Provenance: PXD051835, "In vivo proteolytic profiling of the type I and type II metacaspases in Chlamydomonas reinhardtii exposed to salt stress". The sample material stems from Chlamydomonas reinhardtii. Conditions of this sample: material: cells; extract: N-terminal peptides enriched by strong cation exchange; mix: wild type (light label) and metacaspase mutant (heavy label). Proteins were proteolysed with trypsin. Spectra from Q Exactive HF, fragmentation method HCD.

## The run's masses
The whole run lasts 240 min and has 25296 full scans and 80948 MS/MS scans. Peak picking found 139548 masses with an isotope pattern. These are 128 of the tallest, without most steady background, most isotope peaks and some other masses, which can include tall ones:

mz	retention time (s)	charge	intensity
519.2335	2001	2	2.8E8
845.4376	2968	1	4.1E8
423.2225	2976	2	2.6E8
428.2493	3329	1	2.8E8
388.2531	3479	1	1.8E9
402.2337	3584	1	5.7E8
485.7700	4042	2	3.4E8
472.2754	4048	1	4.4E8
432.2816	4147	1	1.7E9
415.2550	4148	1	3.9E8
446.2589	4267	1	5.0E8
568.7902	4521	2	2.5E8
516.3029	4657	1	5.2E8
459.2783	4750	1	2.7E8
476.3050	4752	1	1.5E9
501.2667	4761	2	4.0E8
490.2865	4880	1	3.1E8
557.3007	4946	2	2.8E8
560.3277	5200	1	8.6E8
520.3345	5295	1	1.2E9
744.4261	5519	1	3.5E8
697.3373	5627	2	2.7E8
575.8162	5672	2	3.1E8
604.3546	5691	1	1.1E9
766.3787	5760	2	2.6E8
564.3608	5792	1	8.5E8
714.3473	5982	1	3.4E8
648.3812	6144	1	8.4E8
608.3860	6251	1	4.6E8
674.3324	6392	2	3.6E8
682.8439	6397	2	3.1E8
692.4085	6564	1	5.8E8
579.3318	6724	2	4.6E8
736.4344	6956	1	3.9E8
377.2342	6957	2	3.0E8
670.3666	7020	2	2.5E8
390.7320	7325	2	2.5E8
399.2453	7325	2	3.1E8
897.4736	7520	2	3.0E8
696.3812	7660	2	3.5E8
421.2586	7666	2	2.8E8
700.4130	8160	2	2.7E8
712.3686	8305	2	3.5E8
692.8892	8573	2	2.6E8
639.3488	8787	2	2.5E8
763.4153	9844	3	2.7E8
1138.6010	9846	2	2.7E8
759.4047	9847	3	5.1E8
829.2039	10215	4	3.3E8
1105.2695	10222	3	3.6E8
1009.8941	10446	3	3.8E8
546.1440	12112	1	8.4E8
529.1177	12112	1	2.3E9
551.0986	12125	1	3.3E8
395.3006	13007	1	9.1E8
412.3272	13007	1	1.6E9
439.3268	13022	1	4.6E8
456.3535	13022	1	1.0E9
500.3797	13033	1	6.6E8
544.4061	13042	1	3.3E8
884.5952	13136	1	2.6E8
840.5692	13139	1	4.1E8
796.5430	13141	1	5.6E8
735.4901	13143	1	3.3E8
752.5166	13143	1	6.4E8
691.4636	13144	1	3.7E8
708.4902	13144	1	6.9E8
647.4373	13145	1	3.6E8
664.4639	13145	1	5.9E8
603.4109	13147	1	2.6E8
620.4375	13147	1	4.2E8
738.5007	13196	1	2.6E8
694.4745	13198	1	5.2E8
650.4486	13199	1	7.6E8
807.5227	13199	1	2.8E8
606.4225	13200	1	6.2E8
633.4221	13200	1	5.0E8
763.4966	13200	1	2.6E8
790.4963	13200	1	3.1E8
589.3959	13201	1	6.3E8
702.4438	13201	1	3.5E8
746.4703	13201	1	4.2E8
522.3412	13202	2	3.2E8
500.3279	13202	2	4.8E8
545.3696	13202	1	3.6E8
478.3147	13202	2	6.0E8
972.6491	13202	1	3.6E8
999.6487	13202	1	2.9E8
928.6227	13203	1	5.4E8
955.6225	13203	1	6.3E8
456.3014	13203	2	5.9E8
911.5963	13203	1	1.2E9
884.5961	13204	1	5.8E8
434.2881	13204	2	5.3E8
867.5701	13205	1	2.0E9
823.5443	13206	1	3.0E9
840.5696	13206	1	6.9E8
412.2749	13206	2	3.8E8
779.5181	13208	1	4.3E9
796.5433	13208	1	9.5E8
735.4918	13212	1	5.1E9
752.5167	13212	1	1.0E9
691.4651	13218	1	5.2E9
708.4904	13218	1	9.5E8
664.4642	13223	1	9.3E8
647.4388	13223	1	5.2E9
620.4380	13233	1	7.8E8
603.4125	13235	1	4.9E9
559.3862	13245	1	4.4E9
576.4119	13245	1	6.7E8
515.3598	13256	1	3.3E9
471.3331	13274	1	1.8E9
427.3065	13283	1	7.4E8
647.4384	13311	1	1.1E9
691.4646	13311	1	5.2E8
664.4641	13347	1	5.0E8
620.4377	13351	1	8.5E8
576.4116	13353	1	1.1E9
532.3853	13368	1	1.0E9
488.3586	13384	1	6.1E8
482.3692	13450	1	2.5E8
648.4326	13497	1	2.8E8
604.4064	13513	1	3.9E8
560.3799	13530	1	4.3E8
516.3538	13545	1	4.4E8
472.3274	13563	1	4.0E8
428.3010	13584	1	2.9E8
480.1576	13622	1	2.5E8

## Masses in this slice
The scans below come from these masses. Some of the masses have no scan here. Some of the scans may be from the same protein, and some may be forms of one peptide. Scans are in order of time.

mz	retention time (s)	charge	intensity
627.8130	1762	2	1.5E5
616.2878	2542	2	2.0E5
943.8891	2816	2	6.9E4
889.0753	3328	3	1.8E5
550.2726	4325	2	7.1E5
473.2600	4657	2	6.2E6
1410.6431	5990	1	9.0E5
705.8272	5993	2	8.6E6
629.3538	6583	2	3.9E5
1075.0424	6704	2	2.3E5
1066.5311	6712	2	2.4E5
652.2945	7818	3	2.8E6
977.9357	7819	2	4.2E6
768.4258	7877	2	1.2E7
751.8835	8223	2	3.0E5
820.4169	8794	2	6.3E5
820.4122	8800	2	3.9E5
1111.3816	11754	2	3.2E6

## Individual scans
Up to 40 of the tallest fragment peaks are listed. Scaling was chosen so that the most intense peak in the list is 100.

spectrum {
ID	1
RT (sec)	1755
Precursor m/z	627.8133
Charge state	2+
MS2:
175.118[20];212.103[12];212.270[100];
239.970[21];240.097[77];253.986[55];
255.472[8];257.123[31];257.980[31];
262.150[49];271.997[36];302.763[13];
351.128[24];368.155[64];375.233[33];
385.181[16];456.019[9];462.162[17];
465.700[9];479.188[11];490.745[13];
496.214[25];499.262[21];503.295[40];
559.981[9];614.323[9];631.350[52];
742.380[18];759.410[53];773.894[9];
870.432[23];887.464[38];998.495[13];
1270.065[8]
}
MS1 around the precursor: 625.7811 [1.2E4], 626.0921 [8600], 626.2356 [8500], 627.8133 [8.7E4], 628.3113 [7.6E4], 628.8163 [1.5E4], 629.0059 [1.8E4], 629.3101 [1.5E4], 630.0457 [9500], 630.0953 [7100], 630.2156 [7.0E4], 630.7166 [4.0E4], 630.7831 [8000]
Marked peaks: y_1 +R (175.118), y_2 +S (262.150), y_3 +L (375.233), y_4 +Q (503.295), y_5 +Q (631.350), y_6 +Q (759.410), y_7 +Q (887.464), b_2 +[-17.0265]-QQ (240.097), b_3 +Q (368.155), b_4 +Q (496.214), y_5-NH3 (614.323), y_6-NH3 (742.380), y_7-NH3 (870.432), y_8-NH3 (998.495), y_8-H2O 2+ (499.262), b_3-NH3 (351.128), b_4-NH3 (479.188), a_2 (212.103), internal-QQ (257.123), internal-QQQ (385.181)
Candidates, best first:
- [-17.0265]-QQQQQQQLSR (prob. 99%)

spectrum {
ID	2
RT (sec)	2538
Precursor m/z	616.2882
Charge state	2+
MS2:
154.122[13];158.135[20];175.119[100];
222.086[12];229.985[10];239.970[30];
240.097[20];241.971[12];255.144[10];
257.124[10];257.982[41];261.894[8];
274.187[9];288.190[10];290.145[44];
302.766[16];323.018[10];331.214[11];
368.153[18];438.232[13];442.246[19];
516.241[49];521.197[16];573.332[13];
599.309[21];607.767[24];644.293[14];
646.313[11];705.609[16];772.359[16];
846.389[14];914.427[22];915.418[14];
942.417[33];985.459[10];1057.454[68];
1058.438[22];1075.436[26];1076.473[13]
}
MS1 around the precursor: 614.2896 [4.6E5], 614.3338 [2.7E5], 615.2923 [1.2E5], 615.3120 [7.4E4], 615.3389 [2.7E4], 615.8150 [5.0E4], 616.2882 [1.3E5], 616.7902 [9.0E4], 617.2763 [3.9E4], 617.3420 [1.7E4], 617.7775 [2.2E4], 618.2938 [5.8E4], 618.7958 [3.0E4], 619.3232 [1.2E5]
Marked peaks: -
Candidates, best first: no reliable match

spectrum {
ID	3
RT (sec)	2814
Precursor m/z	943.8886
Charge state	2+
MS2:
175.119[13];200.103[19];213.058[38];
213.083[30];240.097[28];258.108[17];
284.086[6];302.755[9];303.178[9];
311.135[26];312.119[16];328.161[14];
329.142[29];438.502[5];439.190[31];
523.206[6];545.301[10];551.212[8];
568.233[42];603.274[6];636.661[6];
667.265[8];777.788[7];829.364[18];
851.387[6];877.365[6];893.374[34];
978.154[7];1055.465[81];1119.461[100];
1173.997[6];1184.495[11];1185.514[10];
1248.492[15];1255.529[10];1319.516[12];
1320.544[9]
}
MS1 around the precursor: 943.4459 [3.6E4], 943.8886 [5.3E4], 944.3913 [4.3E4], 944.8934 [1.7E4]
Marked peaks: y_1 +R (175.119), y_5 (667.265), y_7 +PE (893.374), y_9 +PE (1119.461), y_10 +E (1248.492), y_11 +A (1319.516), b_2 +[-17.0265]-QQ (240.097), b_3 +A (311.135), b_4 +Q (439.190), b_5 +E (568.233), y_5-CH4SO (603.274), y_7-CH4SO (829.364), y_9-CH4SO (1055.465), y_10-CH4SO (1184.495), b_5-NH3 (551.212), internal-QA (200.103), internal-QE (258.108), internal-QAQ (328.161), internal-AQE (329.142)
Candidates, best first:
- [-17.0265]-QQAQEAEPEPESM[+15.9949]EER (prob. 99%)

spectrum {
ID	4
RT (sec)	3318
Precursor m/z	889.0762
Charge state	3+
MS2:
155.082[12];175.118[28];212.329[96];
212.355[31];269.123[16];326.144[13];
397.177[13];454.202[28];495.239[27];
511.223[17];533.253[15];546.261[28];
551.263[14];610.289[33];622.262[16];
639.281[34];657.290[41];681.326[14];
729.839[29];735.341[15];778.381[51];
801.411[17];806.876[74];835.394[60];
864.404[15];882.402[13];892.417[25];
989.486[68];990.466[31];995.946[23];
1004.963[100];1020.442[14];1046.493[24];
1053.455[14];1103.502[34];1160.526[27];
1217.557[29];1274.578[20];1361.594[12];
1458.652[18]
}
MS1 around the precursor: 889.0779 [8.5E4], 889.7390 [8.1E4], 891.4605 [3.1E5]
Marked peaks: y_1 +R (175.118), y_5 (610.289), y_6 +A (681.326), y_7 +P (778.381), y_8 +G (835.394), y_9 +G (892.417), y_10 +P (989.486), y_10 2+ (495.239), y_11 +G (1046.493), y_12 +G (1103.502), y_13 +G (1160.526), y_14 +G (1217.557), y_15 +G (1274.578), y_16 +S (1361.594), y_17 +P (1458.652), y_17 2+ (729.839), y_19 2+ +PG (806.876), y_25 2+ (1004.963), b_9 (657.290), b_12 +PGA (882.402), b_15 +GGG (1053.455), y_25-H2O 2+ (995.946), b_7-H2O (454.202), b_8-H2O (511.223), b_9-H2O (639.281), b_12-H2O (864.404), internal-PG (155.082), internal-GGGP (269.123), internal-PGAGGG (397.177)
Candidates, best first:
- AGAGGSAGQPGAGGGPGPSGGGGGPGGPAGSYQR (prob. 99%)

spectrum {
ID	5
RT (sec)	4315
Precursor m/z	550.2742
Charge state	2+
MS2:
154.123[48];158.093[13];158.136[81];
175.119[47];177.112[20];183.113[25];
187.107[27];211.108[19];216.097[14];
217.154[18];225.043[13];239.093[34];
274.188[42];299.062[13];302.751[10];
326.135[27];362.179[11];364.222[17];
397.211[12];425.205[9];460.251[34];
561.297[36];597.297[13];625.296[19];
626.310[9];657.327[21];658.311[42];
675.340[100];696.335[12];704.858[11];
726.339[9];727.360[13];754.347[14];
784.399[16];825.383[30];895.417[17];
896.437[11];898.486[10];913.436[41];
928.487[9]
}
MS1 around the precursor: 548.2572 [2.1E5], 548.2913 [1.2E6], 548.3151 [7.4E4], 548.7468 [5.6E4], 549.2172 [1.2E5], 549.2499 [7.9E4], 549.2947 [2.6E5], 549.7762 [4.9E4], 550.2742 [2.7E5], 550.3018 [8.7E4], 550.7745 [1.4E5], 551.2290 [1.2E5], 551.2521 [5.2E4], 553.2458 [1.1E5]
Marked peaks: y_1 +R (175.119), y_2 +V (274.188), y_4 +GE (460.251), y_5 +T (561.297), y_6 +N (675.340), b_2 +[-17.0265]-QV (211.108), b_3 +D (326.135), b_4 +V (425.205), y_1-NH3 (158.093), y_6-H2O (657.327), y_6-NH3 (658.311), a_2 (183.113), internal-NT (216.097)
Candidates, best first:
- [-17.0265]-QVDVNTGEVR (prob. 99%)

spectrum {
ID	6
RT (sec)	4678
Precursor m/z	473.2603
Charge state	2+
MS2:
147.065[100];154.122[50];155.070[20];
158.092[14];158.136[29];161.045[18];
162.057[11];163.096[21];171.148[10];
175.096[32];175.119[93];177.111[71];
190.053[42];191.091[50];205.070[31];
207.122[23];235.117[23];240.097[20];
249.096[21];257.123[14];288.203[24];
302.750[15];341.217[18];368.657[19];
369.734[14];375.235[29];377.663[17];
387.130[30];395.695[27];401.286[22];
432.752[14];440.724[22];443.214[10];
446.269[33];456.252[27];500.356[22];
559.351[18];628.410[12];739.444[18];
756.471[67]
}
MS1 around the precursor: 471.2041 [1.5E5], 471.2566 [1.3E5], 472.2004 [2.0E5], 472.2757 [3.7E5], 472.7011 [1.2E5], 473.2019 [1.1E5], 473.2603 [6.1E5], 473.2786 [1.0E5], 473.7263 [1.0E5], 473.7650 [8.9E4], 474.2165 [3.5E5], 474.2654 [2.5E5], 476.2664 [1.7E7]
Marked peaks: y_1 +R (175.119), y_2 +I (288.203), y_3 +L (401.286), y_4 +V (500.356), y_5 +Q (628.410), y_6 +Q (756.471), b_1 +[+42.0106]-M[+15.9949] (190.053), y_1-NH3 (158.092), y_6-NH3 (739.444), a_1 (162.057), internal-QVL (341.217)
Candidates, best first:
- [+42.0106]-M[+15.9949]QQVLIR (prob. 95%)

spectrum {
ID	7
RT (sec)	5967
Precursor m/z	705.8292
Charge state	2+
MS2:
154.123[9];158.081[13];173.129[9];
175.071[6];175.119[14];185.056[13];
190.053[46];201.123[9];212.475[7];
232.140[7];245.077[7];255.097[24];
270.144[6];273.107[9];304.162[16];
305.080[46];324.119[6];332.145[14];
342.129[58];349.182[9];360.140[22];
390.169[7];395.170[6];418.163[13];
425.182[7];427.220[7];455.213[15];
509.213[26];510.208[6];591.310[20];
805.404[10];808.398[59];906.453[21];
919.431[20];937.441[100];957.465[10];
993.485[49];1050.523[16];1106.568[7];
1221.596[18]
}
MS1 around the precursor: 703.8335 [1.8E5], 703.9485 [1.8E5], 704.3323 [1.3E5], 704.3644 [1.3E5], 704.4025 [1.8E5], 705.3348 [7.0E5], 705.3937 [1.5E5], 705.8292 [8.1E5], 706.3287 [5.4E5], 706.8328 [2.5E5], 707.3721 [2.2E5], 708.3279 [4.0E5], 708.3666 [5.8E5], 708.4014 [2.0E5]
Marked peaks: y_1 +R (175.119), y_3 +SS (349.182), y_5 +LE (591.310), y_7 +VD (805.404), y_8 +T (906.453), y_9 +S (993.485), y_10 +L (1106.568), y_11 +D (1221.596), b_1 +[+42.0106]-M[+15.9949] (190.053), b_2 +D (305.080), b_3 +L (418.163), a_3 (390.169)
Candidates, best first:
- [+42.0106]-M[+15.9949]DLSTVDLESSR (prob. 99%)

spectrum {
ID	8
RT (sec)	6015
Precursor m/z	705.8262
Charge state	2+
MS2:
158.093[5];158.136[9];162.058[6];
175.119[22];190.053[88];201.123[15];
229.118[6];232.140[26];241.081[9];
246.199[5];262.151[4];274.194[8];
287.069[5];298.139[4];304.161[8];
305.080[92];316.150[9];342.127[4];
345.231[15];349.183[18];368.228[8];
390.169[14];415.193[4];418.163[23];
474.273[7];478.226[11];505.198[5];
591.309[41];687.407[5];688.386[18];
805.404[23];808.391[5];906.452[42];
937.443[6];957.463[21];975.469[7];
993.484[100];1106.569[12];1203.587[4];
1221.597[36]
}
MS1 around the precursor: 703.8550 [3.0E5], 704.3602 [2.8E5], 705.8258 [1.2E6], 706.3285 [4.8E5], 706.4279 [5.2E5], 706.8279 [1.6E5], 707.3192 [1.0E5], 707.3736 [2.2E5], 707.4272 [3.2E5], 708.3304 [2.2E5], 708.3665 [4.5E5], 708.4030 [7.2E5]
Same precursor as scan 7. The peaks in common include scan 7's y_1, y_3, y_5, y_7, y_8, y_9, y_10 and y_11.
Marked peaks: y_1 +R (175.119), y_2 +S (262.151), y_3 +S (349.183), y_4 +E (478.226), y_5 +L (591.309), y_7 +VD (805.404), y_8 +T (906.452), y_9 +S (993.484), y_10 +L (1106.569), y_11 +D (1221.597), b_1 +[+42.0106]-M[+15.9949] (190.053), b_2 +D (305.080), b_3 +L (418.163), b_4 +S (505.198), y_1-NH3 (158.093), y_9-H2O (975.469), y_11-H2O (1203.587), b_2-CH4SO (241.081), b_2-H2O (287.069), a_1 (162.058), a_3 (390.169), internal-LS (201.123), internal-DL (229.118), internal-DLS-H2O (298.139), internal-DLS (316.150)
Candidates, best first:
- [+42.0106]-M[+15.9949]DLSTVDLESSR (prob. 99%)

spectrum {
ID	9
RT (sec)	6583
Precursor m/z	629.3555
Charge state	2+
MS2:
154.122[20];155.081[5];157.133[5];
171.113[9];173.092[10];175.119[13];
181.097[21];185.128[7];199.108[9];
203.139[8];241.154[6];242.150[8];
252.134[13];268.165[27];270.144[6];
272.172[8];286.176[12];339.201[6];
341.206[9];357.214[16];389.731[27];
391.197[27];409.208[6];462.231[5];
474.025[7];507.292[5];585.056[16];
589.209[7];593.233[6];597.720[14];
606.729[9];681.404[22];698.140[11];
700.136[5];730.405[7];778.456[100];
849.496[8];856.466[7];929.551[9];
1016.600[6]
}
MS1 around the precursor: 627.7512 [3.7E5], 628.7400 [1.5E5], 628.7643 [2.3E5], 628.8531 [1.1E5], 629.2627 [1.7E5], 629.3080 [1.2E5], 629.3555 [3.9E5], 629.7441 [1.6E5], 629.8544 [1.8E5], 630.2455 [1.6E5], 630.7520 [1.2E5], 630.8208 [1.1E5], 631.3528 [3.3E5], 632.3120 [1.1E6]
Marked peaks: y_1 +R (175.119), y_2 +P (272.172), y_6 (681.404), y_6 2+ (341.206), y_7 +P (778.456), y_7 2+ (389.731), y_8 +A (849.496), b_4 (409.208), b_4-H2O (391.197), b_5-H2O (462.231), internal-TA-H2O (155.081), internal-AL-CO (157.133), internal-PT-CO (171.113), internal-TA (173.092), internal-PT-H2O (181.097), internal-AL (185.128), internal-PT (199.108), internal-LQ (242.150), internal-PTA-H2O (252.134), internal-PTA (270.144), internal-LQP (339.201), internal-PPALQ (507.292)
Candidates, best first:
- [-17.0265]-QVPTAPPALQPR (prob. 90%)

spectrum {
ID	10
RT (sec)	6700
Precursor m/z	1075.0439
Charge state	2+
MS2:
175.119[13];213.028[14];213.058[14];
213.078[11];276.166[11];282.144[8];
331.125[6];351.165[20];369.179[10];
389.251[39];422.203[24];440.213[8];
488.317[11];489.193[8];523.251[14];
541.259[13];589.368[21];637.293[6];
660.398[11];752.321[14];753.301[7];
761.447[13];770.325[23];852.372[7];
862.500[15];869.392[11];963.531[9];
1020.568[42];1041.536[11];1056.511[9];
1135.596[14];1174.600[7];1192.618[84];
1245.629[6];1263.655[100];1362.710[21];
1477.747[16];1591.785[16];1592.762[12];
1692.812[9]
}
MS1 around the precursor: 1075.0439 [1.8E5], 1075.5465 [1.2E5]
Marked peaks: y_1 +R (175.119), y_2 +T (276.166), y_3 +L (389.251), y_4 +V (488.317), y_5 +T (589.368), y_6 +A (660.398), y_7 +T (761.447), y_8 +T (862.500), y_9 +T (963.531), y_10 +G (1020.568), y_11 +D (1135.596), y_12 +G (1192.618), y_13 +A (1263.655), y_14 +V (1362.710), y_15 +D (1477.747), y_16 +N (1591.785), y_17 +T (1692.812), y_12-H2O (1174.600), y_13-H2O (1245.629), b_3-NH3 (282.144), b_4-NH3 (369.179), b_5-NH3 (440.213), b_6-NH3 (541.259), b_8-NH3 (770.325), b_9-NH3 (869.392), internal-TND (331.125)
Candidates, best first:
- QVASATNDVAGDGTTTATVLTR (prob. 99%)

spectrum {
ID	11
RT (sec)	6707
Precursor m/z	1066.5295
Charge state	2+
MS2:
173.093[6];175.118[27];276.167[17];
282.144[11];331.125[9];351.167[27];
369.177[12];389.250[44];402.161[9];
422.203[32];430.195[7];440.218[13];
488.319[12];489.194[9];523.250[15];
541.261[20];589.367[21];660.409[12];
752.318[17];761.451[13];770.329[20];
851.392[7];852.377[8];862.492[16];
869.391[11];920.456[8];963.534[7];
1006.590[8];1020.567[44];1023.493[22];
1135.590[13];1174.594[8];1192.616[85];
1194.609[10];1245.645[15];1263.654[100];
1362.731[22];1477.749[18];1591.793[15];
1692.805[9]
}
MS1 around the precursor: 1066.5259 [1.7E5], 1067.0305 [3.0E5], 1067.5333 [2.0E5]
Against scan 10, the neutral mass is about 17.03 Da lighter. Recurring here: that scan's y_8, y_10, y_11, y_12, y_13, y_14, y_15 and y_16.
Marked peaks: y_1 +R (175.118), y_2 +T (276.167), y_3 +L (389.250), y_4 +V (488.319), y_5 +T (589.367), y_6 +A (660.409), y_7 +T (761.451), y_8 +T (862.492), y_10 +GT (1020.567), y_11 +D (1135.590), y_12 +G (1192.616), y_13 +A (1263.654), y_14 +V (1362.731), y_15 +D (1477.749), y_16 +N (1591.793), b_3 +[-17.0265]-QVA (282.144), b_4 +S (369.177), b_5 +A (440.218), b_6 +T (541.261), b_8 +ND (770.329), b_9 +V (869.391), y_13-H2O (1245.645), b_4-H2O (351.167), b_5-H2O (422.203), b_6-H2O (523.250), b_8-H2O (752.318), b_9-H2O (851.392), b_9-NH3 (852.377), internal-AT (173.093), internal-TND (331.125), internal-ATND (402.161), internal-TNDV (430.195)
Candidates, best first:
- [-17.0265]-QVASATNDVAGDGTTTATVLTR (prob. 99%)

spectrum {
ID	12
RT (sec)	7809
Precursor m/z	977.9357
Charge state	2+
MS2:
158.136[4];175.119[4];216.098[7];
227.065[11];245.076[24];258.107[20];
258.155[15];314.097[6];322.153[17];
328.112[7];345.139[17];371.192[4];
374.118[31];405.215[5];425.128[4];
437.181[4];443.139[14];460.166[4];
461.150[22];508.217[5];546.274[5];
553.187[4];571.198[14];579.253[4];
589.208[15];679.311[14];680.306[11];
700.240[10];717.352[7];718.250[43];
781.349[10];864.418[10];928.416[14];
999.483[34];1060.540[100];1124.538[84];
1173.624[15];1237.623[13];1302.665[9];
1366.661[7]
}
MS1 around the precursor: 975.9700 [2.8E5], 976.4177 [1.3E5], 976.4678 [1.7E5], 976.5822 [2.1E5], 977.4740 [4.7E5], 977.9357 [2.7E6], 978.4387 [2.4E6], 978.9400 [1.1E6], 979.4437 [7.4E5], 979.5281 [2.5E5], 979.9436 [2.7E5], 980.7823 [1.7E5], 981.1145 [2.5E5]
Marked peaks: y_1 +R (175.119), y_2 +M[+15.9949] (322.153), y_3 +D (437.181), y_4 +A (508.217), y_5 +A (579.253), y_6 +T (680.306), y_7 +T (781.349), y_8 +F (928.416), y_10 +PV (1124.538), y_11 +L (1237.623), y_12 +E (1366.661), b_2 +[+42.0106]-SD (245.076), b_3 +E (374.118), b_4 +S (461.150), b_5 +Q (589.208), b_6 +E (718.250), y_2-CH4SO (258.155), y_7-CH4SO (717.352), y_8-CH4SO (864.418), y_10-CH4SO (1060.540), y_11-CH4SO (1173.624), y_12-CH4SO (1302.665), b_2-H2O (227.065), b_4-H2O (443.139), b_5-H2O (571.198), b_6-H2O (700.240), internal-SQ (216.098), internal-QE (258.107), internal-ESQ (345.139), internal-QEL (371.192), internal-DESQ (460.166)
Candidates, best first:
- [+42.0106]-SDESQELPVFTTAADM[+15.9949]R (prob. 99%)

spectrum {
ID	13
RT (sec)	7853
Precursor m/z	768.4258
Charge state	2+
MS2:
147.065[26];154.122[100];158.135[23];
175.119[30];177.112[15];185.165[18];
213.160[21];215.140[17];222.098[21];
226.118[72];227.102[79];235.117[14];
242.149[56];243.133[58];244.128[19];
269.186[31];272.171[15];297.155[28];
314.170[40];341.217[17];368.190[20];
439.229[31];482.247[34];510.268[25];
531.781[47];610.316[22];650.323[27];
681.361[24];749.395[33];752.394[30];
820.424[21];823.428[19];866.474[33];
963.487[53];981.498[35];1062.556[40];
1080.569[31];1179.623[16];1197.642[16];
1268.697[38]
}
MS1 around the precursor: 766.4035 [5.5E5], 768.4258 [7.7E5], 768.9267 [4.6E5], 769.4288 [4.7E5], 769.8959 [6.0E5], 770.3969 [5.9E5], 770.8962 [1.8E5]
Marked peaks: y_2 +QP (244.128), b_2 +LE (243.133), b_3 +A (314.170), b_7 (610.316), b_8 +A (681.361), b_9 +A (752.394), b_10 +A (823.428), b_12 +GT (981.498), b_13 +V (1080.569), b_14 +V (1179.623), y_2-H2O (226.118), y_2-NH3 (227.102), b_12-H2O (963.487), b_13-H2O (1062.556), a_2 (215.140), internal-APGA (297.155), internal-VLQ (341.217), internal-PGAAA (368.190), internal-PGAAAA (439.229)
Candidates, best first:
- LEAPGAAAAAGTVVLQP (prob. 99%)

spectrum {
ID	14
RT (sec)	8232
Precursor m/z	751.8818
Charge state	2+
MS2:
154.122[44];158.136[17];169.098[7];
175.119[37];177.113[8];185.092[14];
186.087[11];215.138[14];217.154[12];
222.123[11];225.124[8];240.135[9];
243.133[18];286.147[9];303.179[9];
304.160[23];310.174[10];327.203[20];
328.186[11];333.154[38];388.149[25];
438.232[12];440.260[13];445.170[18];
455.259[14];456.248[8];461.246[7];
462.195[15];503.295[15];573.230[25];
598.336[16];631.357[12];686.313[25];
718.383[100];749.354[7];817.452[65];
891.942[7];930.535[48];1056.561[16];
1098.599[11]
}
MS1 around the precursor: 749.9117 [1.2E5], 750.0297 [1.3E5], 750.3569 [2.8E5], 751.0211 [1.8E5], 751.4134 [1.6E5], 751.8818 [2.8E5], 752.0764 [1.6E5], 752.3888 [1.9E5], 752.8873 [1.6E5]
Marked peaks: y_1 +R (175.119), y_2 +Q (303.179), y_4 +SI (503.295), y_5 +Q (631.357), y_6 +S (718.383), y_7 +V (817.452), y_8 +L (930.535), b_3 +[-17.0265]-QEF (388.149), b_4 +G (445.170), b_5 +Q (573.230), b_6 +L (686.313), y_2-NH3 (286.147), internal-GQ (186.087), internal-FGQ (333.154), internal-EFGQ (462.195)
Candidates, best first:
- [-17.0265]-QEFGQLVSQSIQR (prob. 99%)

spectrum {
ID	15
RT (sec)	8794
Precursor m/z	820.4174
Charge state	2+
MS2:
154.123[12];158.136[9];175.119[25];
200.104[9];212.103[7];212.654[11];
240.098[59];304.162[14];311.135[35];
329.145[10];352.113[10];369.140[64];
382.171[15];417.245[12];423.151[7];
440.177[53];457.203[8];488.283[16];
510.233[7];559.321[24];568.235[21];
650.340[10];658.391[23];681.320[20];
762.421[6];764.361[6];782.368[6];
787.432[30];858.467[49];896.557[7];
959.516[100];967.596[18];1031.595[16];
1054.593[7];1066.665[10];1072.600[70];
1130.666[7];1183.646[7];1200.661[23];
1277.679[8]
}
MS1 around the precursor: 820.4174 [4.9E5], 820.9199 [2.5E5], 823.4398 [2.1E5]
Marked peaks: y_1 +R (175.119), y_2 +E (304.162), y_3 +L (417.245), y_4 +A (488.283), y_5 +A (559.321), y_6 +V (658.391), y_7 +E (787.432), y_8 +A (858.467), y_9 +T (959.516), y_10 +L (1072.600), y_11 +Q (1200.661), b_2 +[-17.0265]-QQ (240.098), b_3 +E (369.140), b_4 +A (440.177), b_5 +Q (568.235), b_6 +L (681.320), b_7 +T (782.368), y_10-H2O (1054.593), b_3-NH3 (352.113), b_4-NH3 (423.151), b_7-H2O (764.361), a_2 (212.103), internal-AQ (200.104), internal-QEA-H2O (311.135), internal-QEA (329.145), internal-QEAQ (457.203)
Candidates, best first:
- [-17.0265]-QQEAQLTAEVAALER (prob. 99%)

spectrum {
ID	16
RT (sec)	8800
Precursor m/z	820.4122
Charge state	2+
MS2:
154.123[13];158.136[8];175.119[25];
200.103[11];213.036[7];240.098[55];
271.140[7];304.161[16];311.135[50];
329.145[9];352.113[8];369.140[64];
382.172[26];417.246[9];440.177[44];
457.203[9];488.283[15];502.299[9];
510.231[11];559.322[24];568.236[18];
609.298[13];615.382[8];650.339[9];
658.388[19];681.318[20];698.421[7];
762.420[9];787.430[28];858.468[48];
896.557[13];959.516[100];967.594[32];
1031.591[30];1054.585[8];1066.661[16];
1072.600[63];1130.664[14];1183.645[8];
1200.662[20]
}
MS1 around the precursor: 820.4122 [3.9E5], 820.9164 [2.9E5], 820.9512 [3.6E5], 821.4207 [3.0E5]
The same precursor as scan 15 and at about the same time. Shared peaks include scan 15's y_4, y_5, y_6, y_7, y_8, y_9, y_10 and y_11.
Marked peaks: y_1 +R (175.119), y_2 +E (304.161), y_3 +L (417.246), y_4 +A (488.283), y_5 +A (559.322), y_6 +V (658.388), y_7 +E (787.430), y_8 +A (858.468), y_9 +T (959.516), y_10 +L (1072.600), y_11 +Q (1200.662), b_2 +[-17.0265]-QQ (240.098), b_3 +E (369.140), b_4 +A (440.177), b_5 +Q (568.236), b_6 +L (681.318), y_10-H2O (1054.585), b_3-NH3 (352.113), internal-AQ (200.103), internal-QEA-H2O (311.135), internal-QEA (329.145), internal-QEAQ (457.203)
Candidates, best first:
- [-17.0265]-QQEAQLTAEVAALER (prob. 99%)

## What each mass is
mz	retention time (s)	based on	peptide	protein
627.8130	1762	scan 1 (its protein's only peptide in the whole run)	[-17.0265]-QQQQQQQLSR	Uncharacterized protein (A0A2K3CTL6) (rests on one peptide)
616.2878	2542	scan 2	unlabelled	-
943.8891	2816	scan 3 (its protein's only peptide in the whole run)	[-17.0265]-QQAQEAEPEPESM[+15.9949]EER	Uncharacterized protein (A0A2K3CZI3) (rests on one peptide)
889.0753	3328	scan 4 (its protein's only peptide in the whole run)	AGAGGSAGQPGAGGGPGPSGGGGGPGGPAGSYQR	RRM domain-containing protein (A0A2K3E1R0) (rests on one peptide)
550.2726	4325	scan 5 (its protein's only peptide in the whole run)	[-17.0265]-QVDVNTGEVR	Glutamine cyclotransferase (A8JFN9) (rests on one peptide)
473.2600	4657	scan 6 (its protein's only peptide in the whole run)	[+42.0106]-M[+15.9949]QQVLIR	SCP2 domain-containing protein (A8IUL9) (rests on one peptide)
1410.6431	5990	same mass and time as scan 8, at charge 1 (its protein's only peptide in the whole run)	[+42.0106]-M[+15.9949]DLSTVDLESSR	Uncharacterized protein (A8IVK8) (rests on one peptide)
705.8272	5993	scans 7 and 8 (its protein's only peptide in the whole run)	[+42.0106]-M[+15.9949]DLSTVDLESSR	Uncharacterized protein (A8IVK8) (rests on one peptide)
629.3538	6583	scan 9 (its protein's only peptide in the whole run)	[-17.0265]-QVPTAPPALQPR	Uncharacterized protein (A0A2K3DHP8) (rests on one peptide)
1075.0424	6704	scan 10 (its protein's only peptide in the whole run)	QVASATNDVAGDGTTTATVLTR	cpn60C (rests on one peptide)
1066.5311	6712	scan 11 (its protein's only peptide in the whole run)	[-17.0265]-QVASATNDVAGDGTTTATVLTR	cpn60C (rests on one peptide)
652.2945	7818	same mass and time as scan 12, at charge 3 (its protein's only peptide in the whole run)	[+42.0106]-SDESQELPVFTTAADM[+15.9949]R	Pantoate--beta-alanine ligase (A0A2K3E170) (rests on one peptide)
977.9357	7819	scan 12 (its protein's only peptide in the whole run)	[+42.0106]-SDESQELPVFTTAADM[+15.9949]R	Pantoate--beta-alanine ligase (A0A2K3E170) (rests on one peptide)
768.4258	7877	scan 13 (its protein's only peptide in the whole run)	LEAPGAAAAAGTVVLQP	Selenide, water dikinase (A0A2K3CZ09) (rests on one peptide)
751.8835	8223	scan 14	[-17.0265]-QEFGQLVSQSIQR	Cytochrome P450 (A0A2K3DJB3)
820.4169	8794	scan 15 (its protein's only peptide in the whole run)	[-17.0265]-QQEAQLTAEVAALER	MPN domain-containing protein (A0A2K3D8A8) (rests on one peptide)
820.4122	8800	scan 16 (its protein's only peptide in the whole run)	[-17.0265]-QQEAQLTAEVAALER	MPN domain-containing protein (A0A2K3D8A8) (rests on one peptide)
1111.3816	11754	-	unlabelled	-